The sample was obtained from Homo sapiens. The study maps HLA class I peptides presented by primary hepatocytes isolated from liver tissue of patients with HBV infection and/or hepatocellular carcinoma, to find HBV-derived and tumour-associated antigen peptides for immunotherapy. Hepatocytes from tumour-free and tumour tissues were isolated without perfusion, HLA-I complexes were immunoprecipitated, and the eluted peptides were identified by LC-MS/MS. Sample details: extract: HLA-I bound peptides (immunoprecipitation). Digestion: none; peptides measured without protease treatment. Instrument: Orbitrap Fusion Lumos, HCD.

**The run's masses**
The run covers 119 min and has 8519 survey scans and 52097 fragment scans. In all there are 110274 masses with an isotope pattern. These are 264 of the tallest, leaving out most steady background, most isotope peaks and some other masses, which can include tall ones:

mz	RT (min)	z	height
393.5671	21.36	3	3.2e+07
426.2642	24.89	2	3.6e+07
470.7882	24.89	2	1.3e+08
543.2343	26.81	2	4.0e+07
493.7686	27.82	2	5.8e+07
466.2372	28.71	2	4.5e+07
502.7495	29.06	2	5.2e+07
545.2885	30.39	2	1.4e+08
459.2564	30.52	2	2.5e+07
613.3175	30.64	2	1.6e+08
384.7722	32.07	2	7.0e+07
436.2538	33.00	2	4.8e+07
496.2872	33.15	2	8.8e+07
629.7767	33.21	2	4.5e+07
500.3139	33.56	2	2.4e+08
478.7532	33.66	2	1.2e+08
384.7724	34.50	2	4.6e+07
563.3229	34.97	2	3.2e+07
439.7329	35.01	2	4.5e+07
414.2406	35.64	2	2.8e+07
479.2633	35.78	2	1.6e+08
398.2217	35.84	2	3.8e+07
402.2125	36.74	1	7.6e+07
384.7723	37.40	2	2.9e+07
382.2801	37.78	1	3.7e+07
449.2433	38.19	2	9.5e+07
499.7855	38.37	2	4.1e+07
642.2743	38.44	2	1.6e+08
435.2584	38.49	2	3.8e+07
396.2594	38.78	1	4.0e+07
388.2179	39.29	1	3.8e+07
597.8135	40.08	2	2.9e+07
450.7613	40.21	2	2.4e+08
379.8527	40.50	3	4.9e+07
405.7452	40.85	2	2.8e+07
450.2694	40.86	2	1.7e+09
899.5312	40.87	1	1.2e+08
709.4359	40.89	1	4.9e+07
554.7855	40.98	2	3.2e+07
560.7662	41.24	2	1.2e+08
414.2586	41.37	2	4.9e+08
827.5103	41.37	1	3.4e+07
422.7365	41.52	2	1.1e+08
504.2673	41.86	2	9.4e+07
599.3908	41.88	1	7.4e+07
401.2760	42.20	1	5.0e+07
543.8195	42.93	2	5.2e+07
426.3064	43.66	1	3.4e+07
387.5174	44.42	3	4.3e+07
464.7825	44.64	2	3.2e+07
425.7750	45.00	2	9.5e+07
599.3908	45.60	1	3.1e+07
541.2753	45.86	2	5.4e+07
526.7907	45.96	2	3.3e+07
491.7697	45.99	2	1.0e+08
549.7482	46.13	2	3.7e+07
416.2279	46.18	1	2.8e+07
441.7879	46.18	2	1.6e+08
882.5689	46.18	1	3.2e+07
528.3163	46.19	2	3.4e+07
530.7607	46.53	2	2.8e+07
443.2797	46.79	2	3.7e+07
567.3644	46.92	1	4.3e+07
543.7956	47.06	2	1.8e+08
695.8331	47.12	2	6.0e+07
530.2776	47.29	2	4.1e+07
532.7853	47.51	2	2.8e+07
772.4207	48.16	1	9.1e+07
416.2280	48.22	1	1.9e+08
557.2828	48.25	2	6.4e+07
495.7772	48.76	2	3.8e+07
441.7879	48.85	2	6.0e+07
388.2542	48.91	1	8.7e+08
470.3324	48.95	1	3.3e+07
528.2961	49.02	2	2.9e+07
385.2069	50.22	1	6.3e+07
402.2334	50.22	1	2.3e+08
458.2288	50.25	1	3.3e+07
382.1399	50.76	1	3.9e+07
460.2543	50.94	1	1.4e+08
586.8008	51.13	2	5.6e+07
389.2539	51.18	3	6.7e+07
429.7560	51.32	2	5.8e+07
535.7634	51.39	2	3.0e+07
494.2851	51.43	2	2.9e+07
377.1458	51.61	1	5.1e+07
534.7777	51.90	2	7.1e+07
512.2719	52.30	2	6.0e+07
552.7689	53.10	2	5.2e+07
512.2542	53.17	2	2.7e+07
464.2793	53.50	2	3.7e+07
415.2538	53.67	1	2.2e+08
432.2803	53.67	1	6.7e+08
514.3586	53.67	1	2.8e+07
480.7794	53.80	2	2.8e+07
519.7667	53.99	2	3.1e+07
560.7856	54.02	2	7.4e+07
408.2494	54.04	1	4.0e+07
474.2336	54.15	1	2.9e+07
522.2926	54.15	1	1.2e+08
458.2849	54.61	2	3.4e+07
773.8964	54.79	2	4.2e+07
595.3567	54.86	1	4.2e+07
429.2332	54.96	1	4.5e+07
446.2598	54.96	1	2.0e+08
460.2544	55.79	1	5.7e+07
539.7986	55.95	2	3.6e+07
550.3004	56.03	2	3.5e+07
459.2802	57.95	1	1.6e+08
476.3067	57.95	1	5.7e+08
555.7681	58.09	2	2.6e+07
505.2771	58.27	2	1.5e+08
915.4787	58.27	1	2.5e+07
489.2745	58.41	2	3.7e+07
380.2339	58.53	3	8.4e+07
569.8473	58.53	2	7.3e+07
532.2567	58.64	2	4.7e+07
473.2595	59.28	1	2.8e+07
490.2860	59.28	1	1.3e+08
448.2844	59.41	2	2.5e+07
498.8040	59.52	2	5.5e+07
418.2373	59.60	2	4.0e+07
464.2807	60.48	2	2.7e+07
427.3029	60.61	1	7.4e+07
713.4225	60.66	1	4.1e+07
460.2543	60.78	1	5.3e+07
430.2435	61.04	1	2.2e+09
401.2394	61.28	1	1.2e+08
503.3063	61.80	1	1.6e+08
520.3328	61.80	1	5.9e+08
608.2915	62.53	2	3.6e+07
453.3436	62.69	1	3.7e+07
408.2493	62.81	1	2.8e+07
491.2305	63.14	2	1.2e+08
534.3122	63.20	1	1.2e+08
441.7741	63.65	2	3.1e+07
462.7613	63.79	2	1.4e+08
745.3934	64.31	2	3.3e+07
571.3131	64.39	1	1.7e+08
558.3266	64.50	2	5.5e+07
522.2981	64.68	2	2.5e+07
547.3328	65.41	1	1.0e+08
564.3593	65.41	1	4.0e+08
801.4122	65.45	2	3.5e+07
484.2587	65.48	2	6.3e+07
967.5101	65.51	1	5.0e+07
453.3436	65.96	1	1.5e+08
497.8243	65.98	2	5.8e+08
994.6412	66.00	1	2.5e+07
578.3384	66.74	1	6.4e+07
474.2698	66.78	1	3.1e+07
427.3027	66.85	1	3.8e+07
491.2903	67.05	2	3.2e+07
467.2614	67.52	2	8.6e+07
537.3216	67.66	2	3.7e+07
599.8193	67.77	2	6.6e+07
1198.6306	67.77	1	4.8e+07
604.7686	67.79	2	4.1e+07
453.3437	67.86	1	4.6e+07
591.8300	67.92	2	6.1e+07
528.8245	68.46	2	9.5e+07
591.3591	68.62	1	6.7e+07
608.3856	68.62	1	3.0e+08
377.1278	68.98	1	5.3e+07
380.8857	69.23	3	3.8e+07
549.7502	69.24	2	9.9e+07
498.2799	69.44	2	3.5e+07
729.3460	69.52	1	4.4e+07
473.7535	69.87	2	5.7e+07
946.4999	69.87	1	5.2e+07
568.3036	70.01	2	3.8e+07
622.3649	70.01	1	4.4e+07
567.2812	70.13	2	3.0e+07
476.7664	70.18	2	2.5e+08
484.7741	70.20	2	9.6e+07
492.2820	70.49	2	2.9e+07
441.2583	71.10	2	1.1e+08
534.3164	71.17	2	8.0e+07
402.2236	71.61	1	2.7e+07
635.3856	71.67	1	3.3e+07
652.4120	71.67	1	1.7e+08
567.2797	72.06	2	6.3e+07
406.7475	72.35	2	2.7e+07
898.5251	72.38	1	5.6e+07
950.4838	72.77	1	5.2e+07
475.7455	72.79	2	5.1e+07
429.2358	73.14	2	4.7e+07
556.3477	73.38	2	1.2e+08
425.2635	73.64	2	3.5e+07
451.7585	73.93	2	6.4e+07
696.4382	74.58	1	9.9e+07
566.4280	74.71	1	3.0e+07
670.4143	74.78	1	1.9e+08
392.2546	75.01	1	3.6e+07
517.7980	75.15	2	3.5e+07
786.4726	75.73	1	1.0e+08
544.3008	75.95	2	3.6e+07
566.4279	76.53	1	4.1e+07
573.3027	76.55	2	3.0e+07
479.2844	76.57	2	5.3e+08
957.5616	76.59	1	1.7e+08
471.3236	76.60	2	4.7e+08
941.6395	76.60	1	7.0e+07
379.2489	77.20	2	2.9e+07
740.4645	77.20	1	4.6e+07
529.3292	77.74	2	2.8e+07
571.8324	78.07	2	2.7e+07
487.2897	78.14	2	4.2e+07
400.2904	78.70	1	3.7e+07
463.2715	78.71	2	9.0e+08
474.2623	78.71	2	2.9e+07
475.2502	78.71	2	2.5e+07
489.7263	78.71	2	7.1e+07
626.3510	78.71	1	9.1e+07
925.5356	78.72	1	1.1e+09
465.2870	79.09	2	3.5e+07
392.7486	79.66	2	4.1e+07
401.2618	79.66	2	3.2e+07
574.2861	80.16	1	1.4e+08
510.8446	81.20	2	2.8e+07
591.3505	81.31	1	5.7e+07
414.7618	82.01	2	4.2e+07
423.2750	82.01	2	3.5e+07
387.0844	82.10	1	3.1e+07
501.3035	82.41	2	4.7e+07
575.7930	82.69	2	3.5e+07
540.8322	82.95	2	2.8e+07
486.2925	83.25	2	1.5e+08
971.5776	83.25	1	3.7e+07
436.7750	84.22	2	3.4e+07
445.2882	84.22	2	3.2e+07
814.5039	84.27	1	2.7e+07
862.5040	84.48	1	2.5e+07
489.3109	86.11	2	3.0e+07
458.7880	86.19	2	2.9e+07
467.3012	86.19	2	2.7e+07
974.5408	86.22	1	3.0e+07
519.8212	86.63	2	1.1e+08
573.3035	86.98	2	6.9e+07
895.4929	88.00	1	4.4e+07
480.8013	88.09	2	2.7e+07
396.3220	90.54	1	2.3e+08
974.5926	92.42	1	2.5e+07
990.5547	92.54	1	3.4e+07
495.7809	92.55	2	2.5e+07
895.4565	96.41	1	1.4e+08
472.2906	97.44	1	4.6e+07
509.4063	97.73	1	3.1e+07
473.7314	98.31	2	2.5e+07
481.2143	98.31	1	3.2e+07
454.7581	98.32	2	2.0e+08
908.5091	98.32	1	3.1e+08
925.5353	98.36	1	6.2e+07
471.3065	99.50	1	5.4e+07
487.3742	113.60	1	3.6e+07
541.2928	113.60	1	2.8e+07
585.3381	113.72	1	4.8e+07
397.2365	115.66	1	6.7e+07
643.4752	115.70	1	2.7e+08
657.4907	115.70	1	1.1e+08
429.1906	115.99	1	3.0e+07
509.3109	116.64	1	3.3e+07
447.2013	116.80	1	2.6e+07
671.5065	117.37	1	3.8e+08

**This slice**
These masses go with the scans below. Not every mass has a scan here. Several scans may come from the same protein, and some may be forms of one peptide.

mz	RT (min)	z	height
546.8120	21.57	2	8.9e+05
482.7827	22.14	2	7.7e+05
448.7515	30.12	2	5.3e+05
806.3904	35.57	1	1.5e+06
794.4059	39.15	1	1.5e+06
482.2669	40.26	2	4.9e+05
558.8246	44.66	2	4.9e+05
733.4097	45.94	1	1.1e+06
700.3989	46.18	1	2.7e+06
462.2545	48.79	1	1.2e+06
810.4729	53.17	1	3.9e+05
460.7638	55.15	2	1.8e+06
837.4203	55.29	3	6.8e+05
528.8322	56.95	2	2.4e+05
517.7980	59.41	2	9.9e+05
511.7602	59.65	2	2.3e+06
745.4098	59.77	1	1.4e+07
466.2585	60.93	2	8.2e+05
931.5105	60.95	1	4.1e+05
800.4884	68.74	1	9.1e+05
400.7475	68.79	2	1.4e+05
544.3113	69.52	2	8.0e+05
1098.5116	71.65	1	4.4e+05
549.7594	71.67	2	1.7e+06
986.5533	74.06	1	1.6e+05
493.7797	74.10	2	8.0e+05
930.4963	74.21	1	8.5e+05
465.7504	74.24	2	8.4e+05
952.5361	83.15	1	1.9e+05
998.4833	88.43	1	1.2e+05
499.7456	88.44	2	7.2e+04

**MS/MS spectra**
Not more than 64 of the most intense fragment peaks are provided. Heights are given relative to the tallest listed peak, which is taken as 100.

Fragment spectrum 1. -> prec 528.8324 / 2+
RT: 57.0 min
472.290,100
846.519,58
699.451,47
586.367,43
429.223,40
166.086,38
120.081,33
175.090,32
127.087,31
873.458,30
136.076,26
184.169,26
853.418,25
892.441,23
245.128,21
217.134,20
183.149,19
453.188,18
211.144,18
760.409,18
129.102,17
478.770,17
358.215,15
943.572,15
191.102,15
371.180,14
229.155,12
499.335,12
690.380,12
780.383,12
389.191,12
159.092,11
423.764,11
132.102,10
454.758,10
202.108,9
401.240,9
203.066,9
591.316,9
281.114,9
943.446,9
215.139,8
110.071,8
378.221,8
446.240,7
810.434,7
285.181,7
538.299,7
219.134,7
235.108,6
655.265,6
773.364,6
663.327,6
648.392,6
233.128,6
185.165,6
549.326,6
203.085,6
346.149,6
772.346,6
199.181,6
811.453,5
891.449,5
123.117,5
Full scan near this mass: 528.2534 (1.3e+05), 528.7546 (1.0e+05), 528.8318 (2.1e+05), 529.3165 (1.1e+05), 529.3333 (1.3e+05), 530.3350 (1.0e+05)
Sequence: LPFLSPRKV - 99%
Source protein: Dihydropyrimidine dehydrogenase [NADP(+)] (DPYD, Q12882)
Labelled peaks:
y8++: 472.290
y7: 846.519
y6: 699.451
y5: 586.367
imm. F: 120.081
a2: 183.149
b2: 211.144
b3: 358.215
y8: 943.572
y2-NH3: 229.155
y4: 499.335
y7++: 423.764

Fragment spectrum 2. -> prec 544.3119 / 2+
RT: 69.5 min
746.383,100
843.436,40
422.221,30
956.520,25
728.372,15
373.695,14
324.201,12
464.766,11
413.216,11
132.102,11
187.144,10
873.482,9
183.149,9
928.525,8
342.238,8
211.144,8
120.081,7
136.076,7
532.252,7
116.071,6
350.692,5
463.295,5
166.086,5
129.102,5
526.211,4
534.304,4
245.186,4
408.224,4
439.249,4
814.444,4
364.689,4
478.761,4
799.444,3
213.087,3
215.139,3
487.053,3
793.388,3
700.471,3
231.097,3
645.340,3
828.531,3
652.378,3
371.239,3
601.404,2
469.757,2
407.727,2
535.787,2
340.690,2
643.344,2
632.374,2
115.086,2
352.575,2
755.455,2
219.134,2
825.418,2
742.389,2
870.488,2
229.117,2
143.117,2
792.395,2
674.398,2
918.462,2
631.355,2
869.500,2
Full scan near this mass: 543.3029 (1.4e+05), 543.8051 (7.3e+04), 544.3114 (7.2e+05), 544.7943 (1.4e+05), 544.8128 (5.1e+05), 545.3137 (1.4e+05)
Sequence: TIRYPDPLI - 99%
Source protein: Small ribosomal subunit protein eS4, X isoform (RPS4X, P62701) (or a close relative)
Labelled peaks:
b6: 746.383
b7: 843.436
b7++: 422.221
b8: 956.520
b6-H2O: 728.372
b6++: 373.695
b7-H2O++: 413.216
y1: 132.102
a2: 187.144
y7: 873.482
int. PL-CO: 183.149
a8: 928.525
y3: 342.238
int. PL: 211.144
imm. Y: 136.076
int. RYPD: 532.252
b4: 534.304
y2: 245.186
b6-H2O++: 364.689
b8++: 478.761
int. PD: 213.087
b2: 215.139
b3: 371.239
b8-H2O++: 469.757
b7-H2O: 825.418
b5: 631.355

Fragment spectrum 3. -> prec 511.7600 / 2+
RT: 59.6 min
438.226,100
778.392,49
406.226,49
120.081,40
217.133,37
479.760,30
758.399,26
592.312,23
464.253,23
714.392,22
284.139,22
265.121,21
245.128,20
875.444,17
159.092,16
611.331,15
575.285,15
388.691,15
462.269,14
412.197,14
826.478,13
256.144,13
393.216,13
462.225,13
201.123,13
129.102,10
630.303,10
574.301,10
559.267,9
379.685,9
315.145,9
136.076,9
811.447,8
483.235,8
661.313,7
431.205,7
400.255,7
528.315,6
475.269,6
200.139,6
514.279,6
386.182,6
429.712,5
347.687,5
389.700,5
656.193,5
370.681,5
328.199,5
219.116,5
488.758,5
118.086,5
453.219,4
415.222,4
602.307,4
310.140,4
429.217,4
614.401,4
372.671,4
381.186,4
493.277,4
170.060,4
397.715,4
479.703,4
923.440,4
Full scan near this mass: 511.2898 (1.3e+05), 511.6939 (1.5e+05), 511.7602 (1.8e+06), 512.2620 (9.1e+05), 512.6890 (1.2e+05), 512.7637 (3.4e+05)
Sequence: FPWQAKM[Oxidation]V - 99%
Source protein: Haptoglobin-related protein (HPR, P00739) (or a close relative)
Labelled peaks:
y7++: 438.226
y6: 778.392
y7-CH4SO++: 406.226
imm. F: 120.081
a2: 217.133
parent-CH4SO++: 479.760
b6: 758.399
y5: 592.312
y4: 464.253
y6-CH4SO: 714.392
int. PW: 284.139
y2: 265.121
b2: 245.128
y7: 875.444
imm. W: 159.092
int. PWQAK: 611.331
y5-NH3: 575.285
int. PWQ: 412.197
int. PW-CO: 256.144
y3: 393.216
y2-CH4SO: 201.123
b5: 630.303
b4: 559.267
int. WQ: 315.145
y7-CH4SO: 811.447
int. PWQA: 483.235
b3: 431.205
y4-CH4SO: 400.255
y5-CH4SO: 528.315
int. AK: 200.139
int. WQAK: 514.279
int. WQA: 386.182
y7-NH3++: 429.712
y6++: 389.700
int. QAK: 328.199
y1: 118.086
b7++: 453.219
a5: 602.307
y6-NH3++: 381.186

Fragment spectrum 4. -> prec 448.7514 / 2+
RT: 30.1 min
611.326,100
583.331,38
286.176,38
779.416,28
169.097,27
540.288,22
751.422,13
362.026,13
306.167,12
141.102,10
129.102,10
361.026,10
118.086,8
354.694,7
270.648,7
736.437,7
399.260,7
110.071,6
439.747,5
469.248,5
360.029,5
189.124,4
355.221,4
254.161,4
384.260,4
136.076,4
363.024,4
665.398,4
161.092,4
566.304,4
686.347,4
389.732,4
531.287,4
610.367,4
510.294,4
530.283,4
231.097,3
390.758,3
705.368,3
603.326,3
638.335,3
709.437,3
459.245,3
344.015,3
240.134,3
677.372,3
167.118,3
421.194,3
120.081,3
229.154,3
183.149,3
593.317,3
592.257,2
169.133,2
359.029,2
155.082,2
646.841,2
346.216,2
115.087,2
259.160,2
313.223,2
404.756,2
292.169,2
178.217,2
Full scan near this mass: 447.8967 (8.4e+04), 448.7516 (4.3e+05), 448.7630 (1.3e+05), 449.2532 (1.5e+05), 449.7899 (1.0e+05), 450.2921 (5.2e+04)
Sequence: RPSQAAPAV - 99%
Source protein: Alpha-taxilin (TXLNA, P40222)
Labelled peaks:
b6: 611.326
a6: 583.331
y3: 286.176
b8: 779.416
int. AP: 169.097
b5: 540.288
a8: 751.422
b6++: 306.167
int. AP-CO: 141.102
y1: 118.086
b7++: 354.694
b5++: 270.648
parent-H2O++: 439.747
b4: 469.248
y2: 189.124
b2: 254.161
int. AAP: 240.134
b6-H2O: 593.317

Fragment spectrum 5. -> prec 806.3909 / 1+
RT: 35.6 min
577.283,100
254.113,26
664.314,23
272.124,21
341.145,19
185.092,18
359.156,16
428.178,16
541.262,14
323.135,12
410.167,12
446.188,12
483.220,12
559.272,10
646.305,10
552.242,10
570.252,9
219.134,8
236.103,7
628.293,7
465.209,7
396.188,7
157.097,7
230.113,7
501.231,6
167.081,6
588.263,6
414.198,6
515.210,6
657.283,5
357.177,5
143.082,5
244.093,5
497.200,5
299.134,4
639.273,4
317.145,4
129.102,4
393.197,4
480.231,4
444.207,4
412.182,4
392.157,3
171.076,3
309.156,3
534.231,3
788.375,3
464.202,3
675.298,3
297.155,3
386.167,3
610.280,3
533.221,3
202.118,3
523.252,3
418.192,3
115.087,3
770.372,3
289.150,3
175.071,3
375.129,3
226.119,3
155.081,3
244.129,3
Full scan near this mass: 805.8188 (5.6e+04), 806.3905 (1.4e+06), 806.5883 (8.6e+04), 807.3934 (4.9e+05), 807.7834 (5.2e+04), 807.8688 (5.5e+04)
Sequence: AASPSSSSL - 99%
Source protein: PAN2-PAN3 deadenylation complex subunit PAN3 (PAN3, Q58A45)
Labelled peaks:
y6: 577.283
int. SPS-H2O: 254.113
y7: 664.314
int. SPS: 272.124
int. SP: 185.092
int. SPSS: 359.156
int. PSSSS: 446.188
b6-H2O: 483.220
y6-H2O: 559.272
y7-H2O: 646.305
b7-H2O: 570.252
y2: 219.134
b5-H2O: 396.188
int. SP-CO: 157.097
b3: 230.113
b6: 501.231
int. SP-H2O: 167.081
b7: 588.263
b5: 414.198
b8-H2O: 657.283
b2: 143.082
y4: 393.197
y5: 480.231
b4-H2O: 309.156
parent-H2O: 788.375
b8: 675.298
a3: 202.118
a2: 115.087
int. SS: 175.071

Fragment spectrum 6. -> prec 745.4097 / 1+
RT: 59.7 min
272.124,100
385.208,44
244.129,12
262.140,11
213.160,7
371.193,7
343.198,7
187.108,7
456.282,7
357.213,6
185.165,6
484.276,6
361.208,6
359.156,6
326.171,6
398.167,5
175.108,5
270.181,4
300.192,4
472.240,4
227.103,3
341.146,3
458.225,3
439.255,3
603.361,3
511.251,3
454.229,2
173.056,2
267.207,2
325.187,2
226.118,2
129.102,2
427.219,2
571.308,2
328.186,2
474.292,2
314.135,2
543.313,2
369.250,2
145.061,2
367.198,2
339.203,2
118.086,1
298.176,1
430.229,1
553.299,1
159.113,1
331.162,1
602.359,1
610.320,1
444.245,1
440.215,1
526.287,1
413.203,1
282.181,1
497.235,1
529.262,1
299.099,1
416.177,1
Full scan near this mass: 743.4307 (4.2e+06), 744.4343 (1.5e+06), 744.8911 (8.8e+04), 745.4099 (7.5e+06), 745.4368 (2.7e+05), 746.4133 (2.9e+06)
Sequence: DGVIVSGV - 99%
Source protein: Sorting nexin-6 (SNX6, Q9UNH7)
Labelled peaks:
b3: 272.124
b4: 385.208
a3: 244.129
y3: 262.140
int. VI: 213.160
y4-H2O: 343.198
int. VS: 187.108
y5-H2O: 456.282
a4: 357.213
int. VI-CO: 185.165
b5: 484.276
y4: 361.208
y2: 175.108
int. GVI: 270.181
int. IVS: 300.192
b2: 173.056
b6: 571.308
y5: 474.292
a6: 543.313
int. GVIV: 369.250
a2: 145.061
b4-H2O: 367.198
y1: 118.086
b6-H2O: 553.299
int. VS-CO: 159.113
b7-H2O: 610.320
int. IVS-H2O: 282.181

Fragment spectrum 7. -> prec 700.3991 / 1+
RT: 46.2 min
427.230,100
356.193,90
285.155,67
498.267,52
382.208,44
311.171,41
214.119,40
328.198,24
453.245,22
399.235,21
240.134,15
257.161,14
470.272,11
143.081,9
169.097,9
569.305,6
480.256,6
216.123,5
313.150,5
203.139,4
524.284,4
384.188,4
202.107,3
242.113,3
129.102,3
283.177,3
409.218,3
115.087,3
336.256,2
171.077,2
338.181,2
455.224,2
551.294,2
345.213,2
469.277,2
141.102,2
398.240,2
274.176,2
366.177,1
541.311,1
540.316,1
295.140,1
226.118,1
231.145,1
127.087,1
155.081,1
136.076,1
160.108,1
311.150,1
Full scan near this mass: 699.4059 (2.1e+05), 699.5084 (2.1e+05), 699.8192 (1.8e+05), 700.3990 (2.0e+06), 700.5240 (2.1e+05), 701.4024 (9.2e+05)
Sequence: AAAAAAAAL - 70% or AAAAAAAAI - 20%
Leucine and isoleucine cannot be told apart here.
Source protein: Putative histone-lysine N-methyltransferase PRDM6 (PRDM6, Q9NQX0) (or a close relative)
Labelled peaks, assuming the first:
b6: 427.230
b5: 356.193
b4: 285.155
b7: 498.267
b3: 214.119
a5: 328.198
a6: 399.235
a4: 257.161
a7: 470.272
b2: 143.081
b8: 569.305
b7-H2O: 480.256
y2: 203.139
b6-H2O: 409.218
a2: 115.087
b5-H2O: 338.181
b8-H2O: 551.294
y4: 345.213
y3: 274.176
a8: 541.311

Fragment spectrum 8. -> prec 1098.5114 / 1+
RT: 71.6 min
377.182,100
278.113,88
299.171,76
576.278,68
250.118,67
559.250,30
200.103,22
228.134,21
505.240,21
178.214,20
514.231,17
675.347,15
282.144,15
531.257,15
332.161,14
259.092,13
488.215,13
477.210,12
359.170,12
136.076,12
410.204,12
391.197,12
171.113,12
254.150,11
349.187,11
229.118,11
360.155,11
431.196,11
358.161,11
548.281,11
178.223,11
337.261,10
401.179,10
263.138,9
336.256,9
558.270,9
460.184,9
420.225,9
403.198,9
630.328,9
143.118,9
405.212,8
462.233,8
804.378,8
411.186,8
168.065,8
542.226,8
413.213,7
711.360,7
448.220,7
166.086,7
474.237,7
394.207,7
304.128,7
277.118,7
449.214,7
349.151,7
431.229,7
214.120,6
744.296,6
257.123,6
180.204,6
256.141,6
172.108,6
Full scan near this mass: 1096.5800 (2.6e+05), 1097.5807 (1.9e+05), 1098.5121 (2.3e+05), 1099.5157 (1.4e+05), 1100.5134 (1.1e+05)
Sequence: NYVQAVEEF - 99%
Source protein: Nuclear autoantigenic sperm protein (NASP, P49321)
Labelled peaks:
b3: 377.182
b2: 278.113
int. VQA: 299.171
b5: 576.278
a2: 250.118
b5-NH3: 559.250
int. QA: 200.103
int. VQ: 228.134
b4: 505.240
b6: 675.347
int. EE: 259.092
b4-NH3: 488.215
imm. Y: 136.076
int. YVQ: 391.197
int. AV: 171.113
a3: 349.187
int. VE: 229.118
int. VEE: 358.161
a5: 548.281
int. YV: 263.138
b5-H2O: 558.270
int. AV-CO: 143.118
int. YVQA: 462.233
y1: 166.086
y2-H2O: 277.118
int. QA-CO: 172.108

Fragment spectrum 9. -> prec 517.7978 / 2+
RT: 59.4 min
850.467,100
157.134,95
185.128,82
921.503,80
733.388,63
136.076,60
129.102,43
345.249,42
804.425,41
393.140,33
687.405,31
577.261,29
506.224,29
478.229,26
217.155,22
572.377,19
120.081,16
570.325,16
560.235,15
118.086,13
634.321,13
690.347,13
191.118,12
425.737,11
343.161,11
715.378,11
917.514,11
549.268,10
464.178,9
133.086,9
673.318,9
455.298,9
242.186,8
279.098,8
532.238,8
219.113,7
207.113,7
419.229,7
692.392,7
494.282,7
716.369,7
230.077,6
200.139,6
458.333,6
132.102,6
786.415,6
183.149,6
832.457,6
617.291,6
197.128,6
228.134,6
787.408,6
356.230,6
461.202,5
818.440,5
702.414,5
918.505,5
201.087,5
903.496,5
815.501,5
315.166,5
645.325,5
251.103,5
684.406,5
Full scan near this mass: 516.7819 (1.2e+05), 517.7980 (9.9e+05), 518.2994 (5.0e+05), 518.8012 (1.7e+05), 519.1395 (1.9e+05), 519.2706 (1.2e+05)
Sequence: IAYDNIKVV - 99%
Source protein: DNA-directed RNA polymerase I subunit RPA43 (POLR1F, Q3B726)
Labelled peaks:
y7: 850.467
a2: 157.134
b2: 185.128
y8: 921.503
imm. Y: 136.076
y3: 345.249
int. YDN: 393.140
y6: 687.405
b5: 577.261
int. YDNI: 506.224
y2: 217.155
y5: 572.377
b5-NH3: 560.235
y1: 118.086
b6: 690.347
y7++: 425.737
int. DNI: 343.161
b8: 917.514
a5: 549.268
int. AYDN: 464.178
b6-NH3: 673.318
int. NIKV: 455.298
int. IK: 242.186
int. YD: 279.098
int. DN: 230.077
int. NI-CO: 200.139
y4: 458.333
y7-H2O: 832.457
int. NI: 228.134
int. NIK: 356.230
b7: 818.440
y8-H2O: 903.496
int. YD-CO: 251.103

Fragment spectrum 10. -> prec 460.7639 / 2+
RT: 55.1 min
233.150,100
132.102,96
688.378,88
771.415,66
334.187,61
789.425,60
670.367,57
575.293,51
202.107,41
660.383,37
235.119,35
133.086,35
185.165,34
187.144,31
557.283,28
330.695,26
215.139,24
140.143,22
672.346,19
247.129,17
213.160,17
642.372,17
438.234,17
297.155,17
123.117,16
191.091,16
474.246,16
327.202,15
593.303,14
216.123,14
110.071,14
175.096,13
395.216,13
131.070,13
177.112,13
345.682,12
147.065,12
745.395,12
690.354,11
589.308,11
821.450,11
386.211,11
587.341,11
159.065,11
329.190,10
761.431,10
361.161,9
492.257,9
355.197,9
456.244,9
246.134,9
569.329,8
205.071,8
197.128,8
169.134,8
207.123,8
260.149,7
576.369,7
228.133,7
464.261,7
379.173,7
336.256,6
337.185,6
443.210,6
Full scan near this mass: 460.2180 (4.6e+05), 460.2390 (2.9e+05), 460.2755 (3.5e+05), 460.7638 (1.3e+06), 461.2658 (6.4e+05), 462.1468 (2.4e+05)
Sequence: VPHPGSITI - 99%
Source protein: RING finger protein unkempt homolog (UNK, Q9C0B0)
Labelled peaks:
y2: 233.150
y1: 132.102
b7: 688.378
b8-H2O: 771.415
b3: 334.187
b8: 789.425
b7-H2O: 670.367
b6: 575.293
a7: 660.383
int. PH: 235.119
b6-H2O: 557.283
y2-H2O: 215.139
b4++: 216.123
imm. H: 110.071
b8++: 395.216
int. PHPGSI: 589.308
y8: 821.450
b8-H2O++: 386.211
y6: 587.341
a8: 761.431
int. PGSI: 355.197
int. PGSIT: 456.244
y6-H2O: 569.329
b2: 197.128
a2: 169.134
int. PH-CO: 207.123
int. HPGS: 379.173

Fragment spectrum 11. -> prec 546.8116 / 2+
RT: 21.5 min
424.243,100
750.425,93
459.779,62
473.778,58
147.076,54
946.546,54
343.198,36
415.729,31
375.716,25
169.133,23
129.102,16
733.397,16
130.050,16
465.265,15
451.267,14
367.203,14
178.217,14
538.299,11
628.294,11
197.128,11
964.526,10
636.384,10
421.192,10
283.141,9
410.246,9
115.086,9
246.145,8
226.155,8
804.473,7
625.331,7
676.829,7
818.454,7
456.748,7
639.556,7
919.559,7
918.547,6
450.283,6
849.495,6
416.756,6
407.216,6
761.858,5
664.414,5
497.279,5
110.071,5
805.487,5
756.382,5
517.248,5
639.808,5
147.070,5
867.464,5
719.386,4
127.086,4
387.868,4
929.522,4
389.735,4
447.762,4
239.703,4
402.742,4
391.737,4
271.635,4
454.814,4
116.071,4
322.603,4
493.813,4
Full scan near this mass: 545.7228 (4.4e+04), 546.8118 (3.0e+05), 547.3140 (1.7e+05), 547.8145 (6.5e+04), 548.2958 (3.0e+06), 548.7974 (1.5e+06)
Sequence: KPKNPANPVQ - 99%
Source protein: Haptoglobin-related protein (HPR, P00739) (or a close relative)
Labelled peaks:
b8++: 424.243
b7: 750.425
b9++: 473.778
y1: 147.076
b9: 946.546
y3: 343.198
b8-NH3++: 415.729
b7++: 375.716
int. PV-CO: 169.133
b7-NH3: 733.397
y1-NH3: 130.050
b9-NH3++: 465.265
b4-NH3: 451.267
b7-NH3++: 367.203
parent-NH3++: 538.299
int. PV: 197.128
y9: 964.526
b6: 636.384
int. NPA: 283.141
y2: 246.145
b2: 226.155
y6: 625.331
a9: 918.547
b4-H2O: 450.283
y8: 867.464
b9-NH3: 929.522

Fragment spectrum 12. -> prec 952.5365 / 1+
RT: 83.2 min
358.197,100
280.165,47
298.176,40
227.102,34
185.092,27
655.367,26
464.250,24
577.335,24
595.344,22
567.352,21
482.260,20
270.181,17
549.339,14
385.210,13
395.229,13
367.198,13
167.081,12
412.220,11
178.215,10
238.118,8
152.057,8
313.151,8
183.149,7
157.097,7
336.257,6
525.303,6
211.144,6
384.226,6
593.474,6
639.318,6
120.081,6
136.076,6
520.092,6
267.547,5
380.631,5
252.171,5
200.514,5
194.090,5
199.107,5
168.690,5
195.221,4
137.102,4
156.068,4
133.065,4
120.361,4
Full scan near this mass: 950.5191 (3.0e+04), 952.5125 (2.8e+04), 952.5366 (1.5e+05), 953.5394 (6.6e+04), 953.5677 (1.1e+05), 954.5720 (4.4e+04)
Sequence: SPIPSIPEI - 99%
Source protein: Ankyrin repeat and BTB/POZ domain-containing protein 2 (ABTB2, Q8N961)
Labelled peaks:
y3: 358.197
b3: 298.176
int. PE: 227.102
b2: 185.092
y6: 655.367
b5-H2O: 464.250
b6-H2O: 577.335
b6: 595.344
a6: 567.352
b5: 482.260
a3: 270.181
b4: 395.229
int. PI-CO: 183.149
a2: 157.097
int. PI: 211.144
int. PE-CO: 199.107

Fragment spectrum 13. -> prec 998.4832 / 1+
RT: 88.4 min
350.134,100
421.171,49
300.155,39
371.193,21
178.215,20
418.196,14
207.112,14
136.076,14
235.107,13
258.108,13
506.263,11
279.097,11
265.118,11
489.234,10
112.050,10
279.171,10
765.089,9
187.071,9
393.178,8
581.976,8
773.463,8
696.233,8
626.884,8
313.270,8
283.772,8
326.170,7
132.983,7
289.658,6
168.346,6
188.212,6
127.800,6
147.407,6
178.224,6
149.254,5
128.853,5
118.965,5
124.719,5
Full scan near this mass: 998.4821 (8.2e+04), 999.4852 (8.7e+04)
Sequence: AYDAIGELF - 95%
Source protein: Sorting nexin-18 (SNX18, Q96RF0)
Labelled peaks:
b3: 350.134
b4: 421.171
int. DAI: 300.155
int. AIGE: 371.193
a2: 207.112
imm. Y: 136.076
b2: 235.107
y2: 279.171
a4: 393.178

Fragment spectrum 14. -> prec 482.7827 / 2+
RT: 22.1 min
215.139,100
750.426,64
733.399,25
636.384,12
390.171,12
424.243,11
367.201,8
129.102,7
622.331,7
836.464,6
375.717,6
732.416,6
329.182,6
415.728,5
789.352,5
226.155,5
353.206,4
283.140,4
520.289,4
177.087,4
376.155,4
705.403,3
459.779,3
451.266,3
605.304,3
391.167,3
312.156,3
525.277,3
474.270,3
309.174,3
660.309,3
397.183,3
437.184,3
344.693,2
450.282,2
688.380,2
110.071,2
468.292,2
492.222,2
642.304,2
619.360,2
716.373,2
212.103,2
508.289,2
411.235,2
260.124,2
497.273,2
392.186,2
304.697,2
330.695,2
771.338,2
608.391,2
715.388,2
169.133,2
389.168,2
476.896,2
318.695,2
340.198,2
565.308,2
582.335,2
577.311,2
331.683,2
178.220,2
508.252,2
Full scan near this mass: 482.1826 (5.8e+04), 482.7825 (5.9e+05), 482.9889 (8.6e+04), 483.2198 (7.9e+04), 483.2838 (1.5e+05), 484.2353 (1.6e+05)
Compared with scan 11, this peptide measures about 128.06 Da lighter. The peaks in common include scan 11's b2, b6, b7, b7++ and b8++. Moved by the same mass: scan 11's y3 to 215.139 (y2 here), y6 to 497.273 (y5 here), y9 to 836.464 (y8 here).
Sequence: KPKNPANPV - 99%
Source protein: Haptoglobin-related protein (HPR, P00739) (or a close relative)
Labelled peaks:
y2: 215.139
b7: 750.426
b7-NH3: 733.399
b6: 636.384
b8++: 424.243
b7-NH3++: 367.201
int. PKNPAN: 622.331
y8: 836.464
b7++: 375.717
b7-H2O: 732.416
y3: 329.182
b8-NH3++: 415.728
b2: 226.155
int. NPA: 283.140
b4-NH3: 451.266
y3-NH3: 312.156
parent-NH3++: 474.270
int. NPAN: 397.183
b4-H2O: 450.282
b4: 468.292
b6-NH3: 619.360
int. NP: 212.103
int. PKNPA: 508.289
int. KNPA: 411.235
y5: 497.273
a6: 608.391
b6++: 318.695
int. PKN: 340.198

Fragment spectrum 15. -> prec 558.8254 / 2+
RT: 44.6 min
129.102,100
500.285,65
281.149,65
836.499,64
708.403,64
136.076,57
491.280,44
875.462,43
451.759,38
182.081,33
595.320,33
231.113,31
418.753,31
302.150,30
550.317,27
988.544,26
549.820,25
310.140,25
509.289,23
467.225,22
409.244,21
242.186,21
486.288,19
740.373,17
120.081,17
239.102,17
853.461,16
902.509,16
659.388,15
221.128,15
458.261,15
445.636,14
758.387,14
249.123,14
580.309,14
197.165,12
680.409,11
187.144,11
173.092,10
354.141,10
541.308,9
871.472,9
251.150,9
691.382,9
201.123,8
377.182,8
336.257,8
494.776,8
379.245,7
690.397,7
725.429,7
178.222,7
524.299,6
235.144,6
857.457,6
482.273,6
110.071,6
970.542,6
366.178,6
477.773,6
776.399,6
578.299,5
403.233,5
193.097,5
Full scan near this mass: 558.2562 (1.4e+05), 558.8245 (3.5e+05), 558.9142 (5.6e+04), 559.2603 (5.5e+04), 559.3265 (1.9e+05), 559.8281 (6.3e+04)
Sequence: KLTDHLKYV - 99%
Source protein: Haptoglobin-related protein (HPR, P00739)
Labelled peaks:
b8++: 500.285
y2: 281.149
b7: 836.499
b6: 708.403
imm. Y: 136.076
b8-H2O++: 491.280
y7: 875.462
b5: 595.320
b7++: 418.753
parent-H2O++ 13C: 550.317
y8: 988.544
parent-H2O++: 549.820
int. LTDH: 467.225
y3: 409.244
b2: 242.186
y5: 659.388
b4: 458.261
a6: 680.409
int. TDH: 354.141
int. HL: 251.150
b6-NH3: 691.382
y8++: 494.776
int. HLK: 379.245
b6-H2O: 690.397
y7-H2O: 857.457
imm. H: 110.071
y8-H2O: 970.542
int. DHL: 366.178
b5-NH3: 578.299

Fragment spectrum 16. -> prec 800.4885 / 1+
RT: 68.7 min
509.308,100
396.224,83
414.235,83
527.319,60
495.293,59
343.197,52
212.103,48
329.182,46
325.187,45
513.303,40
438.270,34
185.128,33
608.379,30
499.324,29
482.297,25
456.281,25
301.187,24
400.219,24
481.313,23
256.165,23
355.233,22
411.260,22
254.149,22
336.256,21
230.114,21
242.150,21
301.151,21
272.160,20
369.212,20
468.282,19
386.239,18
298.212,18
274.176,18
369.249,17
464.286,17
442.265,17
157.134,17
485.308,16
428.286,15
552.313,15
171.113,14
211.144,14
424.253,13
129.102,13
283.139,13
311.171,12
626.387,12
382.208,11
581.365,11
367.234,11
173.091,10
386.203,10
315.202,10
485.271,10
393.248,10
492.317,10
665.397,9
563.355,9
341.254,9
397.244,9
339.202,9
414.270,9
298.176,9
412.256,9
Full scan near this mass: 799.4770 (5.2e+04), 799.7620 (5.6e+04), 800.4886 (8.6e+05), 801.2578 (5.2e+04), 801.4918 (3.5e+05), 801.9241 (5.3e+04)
Sequence: ALIGTAVGV - 99%
Source protein: Transmembrane protein 273 (TMEM273, Q5T292)
Labelled peaks:
b6-H2O: 509.308
b6: 527.319
int. IGTA: 343.197
int. GTA-H2O: 212.103
int. GTAV: 329.182
b5-H2O: 438.270
b2: 185.128
b7-H2O: 608.379
a6: 499.324
b5: 456.281
y3-H2O: 256.165
b4: 355.233
int. IGT-H2O: 254.149
int. GTA: 230.114
int. IGT: 272.160
b3: 298.212
y3: 274.176
a2: 157.134
a5: 428.286
b7: 626.387
y6-H2O: 485.271
b8-H2O: 665.397

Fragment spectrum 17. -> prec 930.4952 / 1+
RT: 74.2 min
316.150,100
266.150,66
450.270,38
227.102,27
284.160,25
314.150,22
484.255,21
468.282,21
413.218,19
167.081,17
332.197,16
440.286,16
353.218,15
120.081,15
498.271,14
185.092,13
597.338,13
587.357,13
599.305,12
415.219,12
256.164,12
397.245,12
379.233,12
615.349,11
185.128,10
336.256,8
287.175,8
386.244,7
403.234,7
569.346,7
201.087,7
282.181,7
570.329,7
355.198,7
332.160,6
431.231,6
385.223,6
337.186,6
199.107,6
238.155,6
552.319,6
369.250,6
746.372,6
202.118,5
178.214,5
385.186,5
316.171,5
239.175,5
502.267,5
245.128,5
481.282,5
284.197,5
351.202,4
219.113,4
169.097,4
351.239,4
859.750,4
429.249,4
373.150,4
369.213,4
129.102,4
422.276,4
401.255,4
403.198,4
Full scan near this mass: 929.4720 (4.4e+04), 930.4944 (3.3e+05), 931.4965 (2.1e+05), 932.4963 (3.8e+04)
Sequence: IAFPSVPEA - 98%
Source protein: Immunoglobulin superfamily member 6 (IGSF6, O95976)
Labelled peaks:
y3: 316.150
int. PSV-H2O: 266.150
int. PSV: 284.160
int. FPS-H2O: 314.150
b3: 332.197
imm. F: 120.081
b5-H2O: 498.271
b6-H2O: 597.338
a6: 587.357
y6: 599.305
y4: 415.219
b6: 615.349
b2: 185.128
y2-H2O: 201.087
int. FPS: 332.160
int. FPSV: 431.231
y7: 746.372
b4: 429.249
a4: 401.255
int. AFPS: 403.198

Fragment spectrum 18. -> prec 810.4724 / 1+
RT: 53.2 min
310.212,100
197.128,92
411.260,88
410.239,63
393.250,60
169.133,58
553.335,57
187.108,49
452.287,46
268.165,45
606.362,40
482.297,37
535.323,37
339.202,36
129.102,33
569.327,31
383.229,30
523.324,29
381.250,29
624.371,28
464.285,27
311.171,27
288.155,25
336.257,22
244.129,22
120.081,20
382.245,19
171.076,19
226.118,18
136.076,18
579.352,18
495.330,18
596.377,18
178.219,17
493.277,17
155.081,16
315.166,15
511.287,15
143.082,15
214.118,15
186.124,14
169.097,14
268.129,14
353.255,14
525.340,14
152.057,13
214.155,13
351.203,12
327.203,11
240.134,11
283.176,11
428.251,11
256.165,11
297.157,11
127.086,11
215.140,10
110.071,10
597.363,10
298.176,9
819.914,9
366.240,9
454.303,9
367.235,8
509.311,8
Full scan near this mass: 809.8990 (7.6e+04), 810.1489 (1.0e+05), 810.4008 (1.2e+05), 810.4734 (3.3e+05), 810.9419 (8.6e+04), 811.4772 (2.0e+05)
Sequence: AAAPVLTPA - 95%
Source protein: Dolichyl-diphosphooligosaccharide--protein glycosyltransferase subunit KCP2 (KRTCAP2, Q8N6L1)
Labelled peaks:
int. PVL: 310.212
int. PVLT: 411.260
b5: 410.239
y2: 187.108
int. APV: 268.165
b7-H2O: 606.362
y5-H2O: 482.297
int. AAPV: 339.202
y4-H2O: 383.229
b6: 523.324
int. APVL: 381.250
b7: 624.371
b4: 311.171
y3: 288.155
a5: 382.245
y6-H2O: 579.352
a6: 495.330
a7: 596.377
b2: 143.082
b3: 214.118
a3: 186.124
y2-H2O: 169.097
int. AAP: 240.134
a4: 283.176
y6: 597.363

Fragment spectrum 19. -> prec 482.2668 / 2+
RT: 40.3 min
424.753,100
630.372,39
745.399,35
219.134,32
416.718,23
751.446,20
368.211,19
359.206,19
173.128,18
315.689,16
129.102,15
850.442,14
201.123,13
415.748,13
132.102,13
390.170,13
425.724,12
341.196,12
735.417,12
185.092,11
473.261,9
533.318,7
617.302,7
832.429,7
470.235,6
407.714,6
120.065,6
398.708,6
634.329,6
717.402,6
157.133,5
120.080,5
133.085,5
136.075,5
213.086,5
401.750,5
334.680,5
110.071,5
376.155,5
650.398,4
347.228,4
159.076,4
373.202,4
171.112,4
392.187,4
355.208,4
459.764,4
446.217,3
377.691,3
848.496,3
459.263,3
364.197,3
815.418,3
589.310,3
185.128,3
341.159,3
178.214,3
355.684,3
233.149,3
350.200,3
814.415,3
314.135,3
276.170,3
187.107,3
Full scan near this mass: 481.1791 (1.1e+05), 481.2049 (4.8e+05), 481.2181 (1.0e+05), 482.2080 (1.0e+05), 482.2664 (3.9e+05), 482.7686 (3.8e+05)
Sequence: DPTRFKSI - 99%
Source protein: Beta-1,3-N-acetylglucosaminyltransferase radical fringe (RFNG, Q9Y644)
Labelled peaks:
y7++: 424.753
int. PTRFK: 630.372
b6: 745.399
y2: 219.134
b7++: 416.718
y6: 751.446
y2-H2O: 201.123
y7-H2O++: 415.748
y1: 132.102
a2: 185.092
parent-H2O++: 473.261
int. TRFK: 533.318
b5: 617.302
b7: 832.429
b4: 470.235
b7-H2O++: 407.714
a6: 717.402
imm. F: 120.080
b2: 213.086
y5: 650.398
y3: 347.228
b6++: 373.202
int. PTR: 355.208
y7: 848.496
b6-H2O++: 364.197
a5: 589.310
b7-H2O: 814.415
b3: 314.135
int. FK: 276.170

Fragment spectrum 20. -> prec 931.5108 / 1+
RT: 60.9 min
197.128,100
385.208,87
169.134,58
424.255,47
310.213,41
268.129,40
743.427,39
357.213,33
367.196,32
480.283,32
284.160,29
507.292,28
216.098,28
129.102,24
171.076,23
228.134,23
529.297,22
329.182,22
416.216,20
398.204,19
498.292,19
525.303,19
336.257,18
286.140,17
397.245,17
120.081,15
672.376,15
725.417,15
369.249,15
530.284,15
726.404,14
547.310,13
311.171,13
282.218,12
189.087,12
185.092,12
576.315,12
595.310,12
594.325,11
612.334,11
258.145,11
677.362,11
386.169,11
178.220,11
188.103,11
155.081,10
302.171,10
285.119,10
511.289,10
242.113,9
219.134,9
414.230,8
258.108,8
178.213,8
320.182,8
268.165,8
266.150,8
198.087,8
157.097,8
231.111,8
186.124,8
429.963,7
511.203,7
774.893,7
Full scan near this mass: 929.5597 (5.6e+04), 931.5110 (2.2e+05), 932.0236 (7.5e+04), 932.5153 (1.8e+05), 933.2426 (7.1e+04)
Sequence: TSPVINTSL - 99%
Source protein: Ankyrin repeat domain-containing protein 13A (ANKRD13A, Q8IZ07)
Labelled peaks:
b4: 385.208
int. PVIN: 424.255
int. PVI: 310.213
y7: 743.427
a4: 357.213
b4-H2O: 367.196
b5-H2O: 480.283
int. SPV: 284.160
y5-H2O: 529.297
int. INT: 329.182
y4-H2O: 416.216
b5: 498.292
int. PVINT: 525.303
b3: 286.140
int. SPVI: 397.245
y7-H2O: 725.417
y5-NH3: 530.284
y7-NH3: 726.404
y5: 547.310
int. INT-H2O: 311.171
b2: 189.087
b6-NH3: 595.310
b6-H2O: 594.325
b6: 612.334
a3: 258.145
y3-H2O: 302.171
y2: 219.134
y3: 320.182
int. SPV-H2O: 266.150

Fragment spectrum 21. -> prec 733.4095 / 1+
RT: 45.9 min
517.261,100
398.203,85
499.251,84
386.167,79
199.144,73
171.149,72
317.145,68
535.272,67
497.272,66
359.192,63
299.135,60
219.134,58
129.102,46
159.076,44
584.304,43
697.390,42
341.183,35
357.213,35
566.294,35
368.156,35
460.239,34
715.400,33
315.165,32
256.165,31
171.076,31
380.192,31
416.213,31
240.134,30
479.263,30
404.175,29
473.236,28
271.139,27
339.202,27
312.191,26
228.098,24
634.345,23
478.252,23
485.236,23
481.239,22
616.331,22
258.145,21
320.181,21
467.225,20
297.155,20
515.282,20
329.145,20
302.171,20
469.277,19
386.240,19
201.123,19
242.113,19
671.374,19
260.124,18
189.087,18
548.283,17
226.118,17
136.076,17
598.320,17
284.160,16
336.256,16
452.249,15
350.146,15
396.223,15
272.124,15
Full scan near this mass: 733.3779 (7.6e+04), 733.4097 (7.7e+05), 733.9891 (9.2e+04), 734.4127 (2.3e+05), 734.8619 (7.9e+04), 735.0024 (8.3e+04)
Sequence: VVGTGTSL - 99%
Source protein: Dolichyl-diphosphooligosaccharide--protein glycosyltransferase subunit KCP2 (KRTCAP2, Q8N6L1)
Labelled peaks:
y6-H2O: 517.261
b2: 199.144
a2: 171.149
int. GTGT: 317.145
y6: 535.272
b6-H2O: 497.272
y4-H2O: 359.192
y2: 219.134
b7-H2O: 584.304
b4: 357.213
y5-H2O: 460.239
parent-H2O: 715.400
int. VGTG: 315.165
b3: 256.165
int. VGT-H2O: 240.134
b4-H2O: 339.202
y7: 634.345
y5: 478.252
y7-H2O: 616.331
int. VGT: 258.145
y3: 320.181
b6: 515.282
y3-H2O: 302.171
y2-H2O: 201.123
int. TGT-H2O: 242.113
int. TGT: 260.124
b5-H2O: 396.223

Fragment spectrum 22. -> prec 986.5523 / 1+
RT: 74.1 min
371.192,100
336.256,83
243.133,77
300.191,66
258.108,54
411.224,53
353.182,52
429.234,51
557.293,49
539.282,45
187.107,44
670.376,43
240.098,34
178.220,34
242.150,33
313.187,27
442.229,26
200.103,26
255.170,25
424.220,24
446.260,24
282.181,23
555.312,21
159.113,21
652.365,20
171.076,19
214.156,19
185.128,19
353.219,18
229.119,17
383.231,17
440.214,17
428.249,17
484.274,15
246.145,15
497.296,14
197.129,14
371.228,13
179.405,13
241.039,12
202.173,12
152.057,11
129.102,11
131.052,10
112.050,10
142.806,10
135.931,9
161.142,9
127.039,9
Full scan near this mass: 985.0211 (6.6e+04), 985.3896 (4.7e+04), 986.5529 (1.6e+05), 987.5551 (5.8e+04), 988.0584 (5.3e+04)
Sequence: SVIEQLAQV - 95%
Source protein: Acyloxyacyl hydrolase (AOAH, P28039)
Labelled peaks:
int. IEQ: 371.192
b3: 300.191
b4-H2O: 411.224
int. IEQ-H2O: 353.182
b4: 429.234
b5: 557.293
b5-H2O: 539.282
b2: 187.107
b6: 670.376
int. QLA: 313.187
int. EQLA: 442.229
a2: 159.113
b6-H2O: 652.365
int. IEQL: 484.274
y2: 246.145

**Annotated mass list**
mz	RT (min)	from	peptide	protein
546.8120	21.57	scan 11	KPKNPANPVQ	HPR (or a close relative)
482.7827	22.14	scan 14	KPKNPANPV	HPR (or a close relative)
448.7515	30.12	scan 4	RPSQAAPAV	TXLNA
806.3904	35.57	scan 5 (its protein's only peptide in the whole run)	AASPSSSSL	PAN3 (rests on one peptide)
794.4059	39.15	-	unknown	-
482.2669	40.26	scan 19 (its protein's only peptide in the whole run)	DPTRFKSI	RFNG (rests on one peptide)
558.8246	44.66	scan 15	KLTDHLKYV	HPR
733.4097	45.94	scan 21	VVGTGTSL	KRTCAP2
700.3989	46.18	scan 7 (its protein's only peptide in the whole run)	AAAAAAAAL (I or L uncertain)	PRDM6 (or a close relative) (rests on one peptide)
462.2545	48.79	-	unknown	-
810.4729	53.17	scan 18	AAAPVLTPA	KRTCAP2
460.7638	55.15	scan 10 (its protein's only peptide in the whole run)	VPHPGSITI	UNK (rests on one peptide)
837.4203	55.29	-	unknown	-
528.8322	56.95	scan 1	LPFLSPRKV	DPYD
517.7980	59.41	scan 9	IAYDNIKVV	POLR1F
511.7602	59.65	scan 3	FPWQAKM[Oxidation]V	HPR (or a close relative)
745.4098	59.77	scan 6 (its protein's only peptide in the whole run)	DGVIVSGV	SNX6 (rests on one peptide)
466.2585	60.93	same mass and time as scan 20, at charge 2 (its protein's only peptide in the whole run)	TSPVINTSL	ANKRD13A (rests on one peptide)
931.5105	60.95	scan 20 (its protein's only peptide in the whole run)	TSPVINTSL	ANKRD13A (rests on one peptide)
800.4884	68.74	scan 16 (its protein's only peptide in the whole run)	ALIGTAVGV	TMEM273 (rests on one peptide)
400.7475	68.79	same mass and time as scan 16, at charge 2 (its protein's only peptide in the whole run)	ALIGTAVGV	TMEM273 (rests on one peptide)
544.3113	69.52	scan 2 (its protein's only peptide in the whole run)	TIRYPDPLI	RPS4X (or a close relative) (rests on one peptide)
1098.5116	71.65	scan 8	NYVQAVEEF	NASP
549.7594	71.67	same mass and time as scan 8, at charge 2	NYVQAVEEF	NASP
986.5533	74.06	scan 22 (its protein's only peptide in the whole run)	SVIEQLAQV	AOAH (rests on one peptide)
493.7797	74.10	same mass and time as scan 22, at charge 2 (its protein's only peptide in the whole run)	SVIEQLAQV	AOAH (rests on one peptide)
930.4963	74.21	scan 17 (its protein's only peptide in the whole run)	IAFPSVPEA	IGSF6 (rests on one peptide)
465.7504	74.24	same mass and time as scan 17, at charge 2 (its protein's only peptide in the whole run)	IAFPSVPEA	IGSF6 (rests on one peptide)
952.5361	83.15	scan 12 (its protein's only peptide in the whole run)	SPIPSIPEI	ABTB2 (rests on one peptide)
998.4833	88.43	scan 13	AYDAIGELF	SNX18
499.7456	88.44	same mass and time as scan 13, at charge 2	AYDAIGELF	SNX18

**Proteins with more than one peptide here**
- Scans 3, 11, 14 and 15: 4 peptides of Haptoglobin-related protein (HPR, P00739). These scans cover residues 93-102, 115-122 and 233-241 of its 348 residues. 3 of the peptides could also come from a close relative.
- Scans 18 and 21: 2 peptides of Dolichyl-diphosphooligosaccharide--protein glycosyltransferase subunit KCP2 (KRTCAP2, Q8N6L1). These scans cover residues 2-9 and 118-126 of its 136 residues.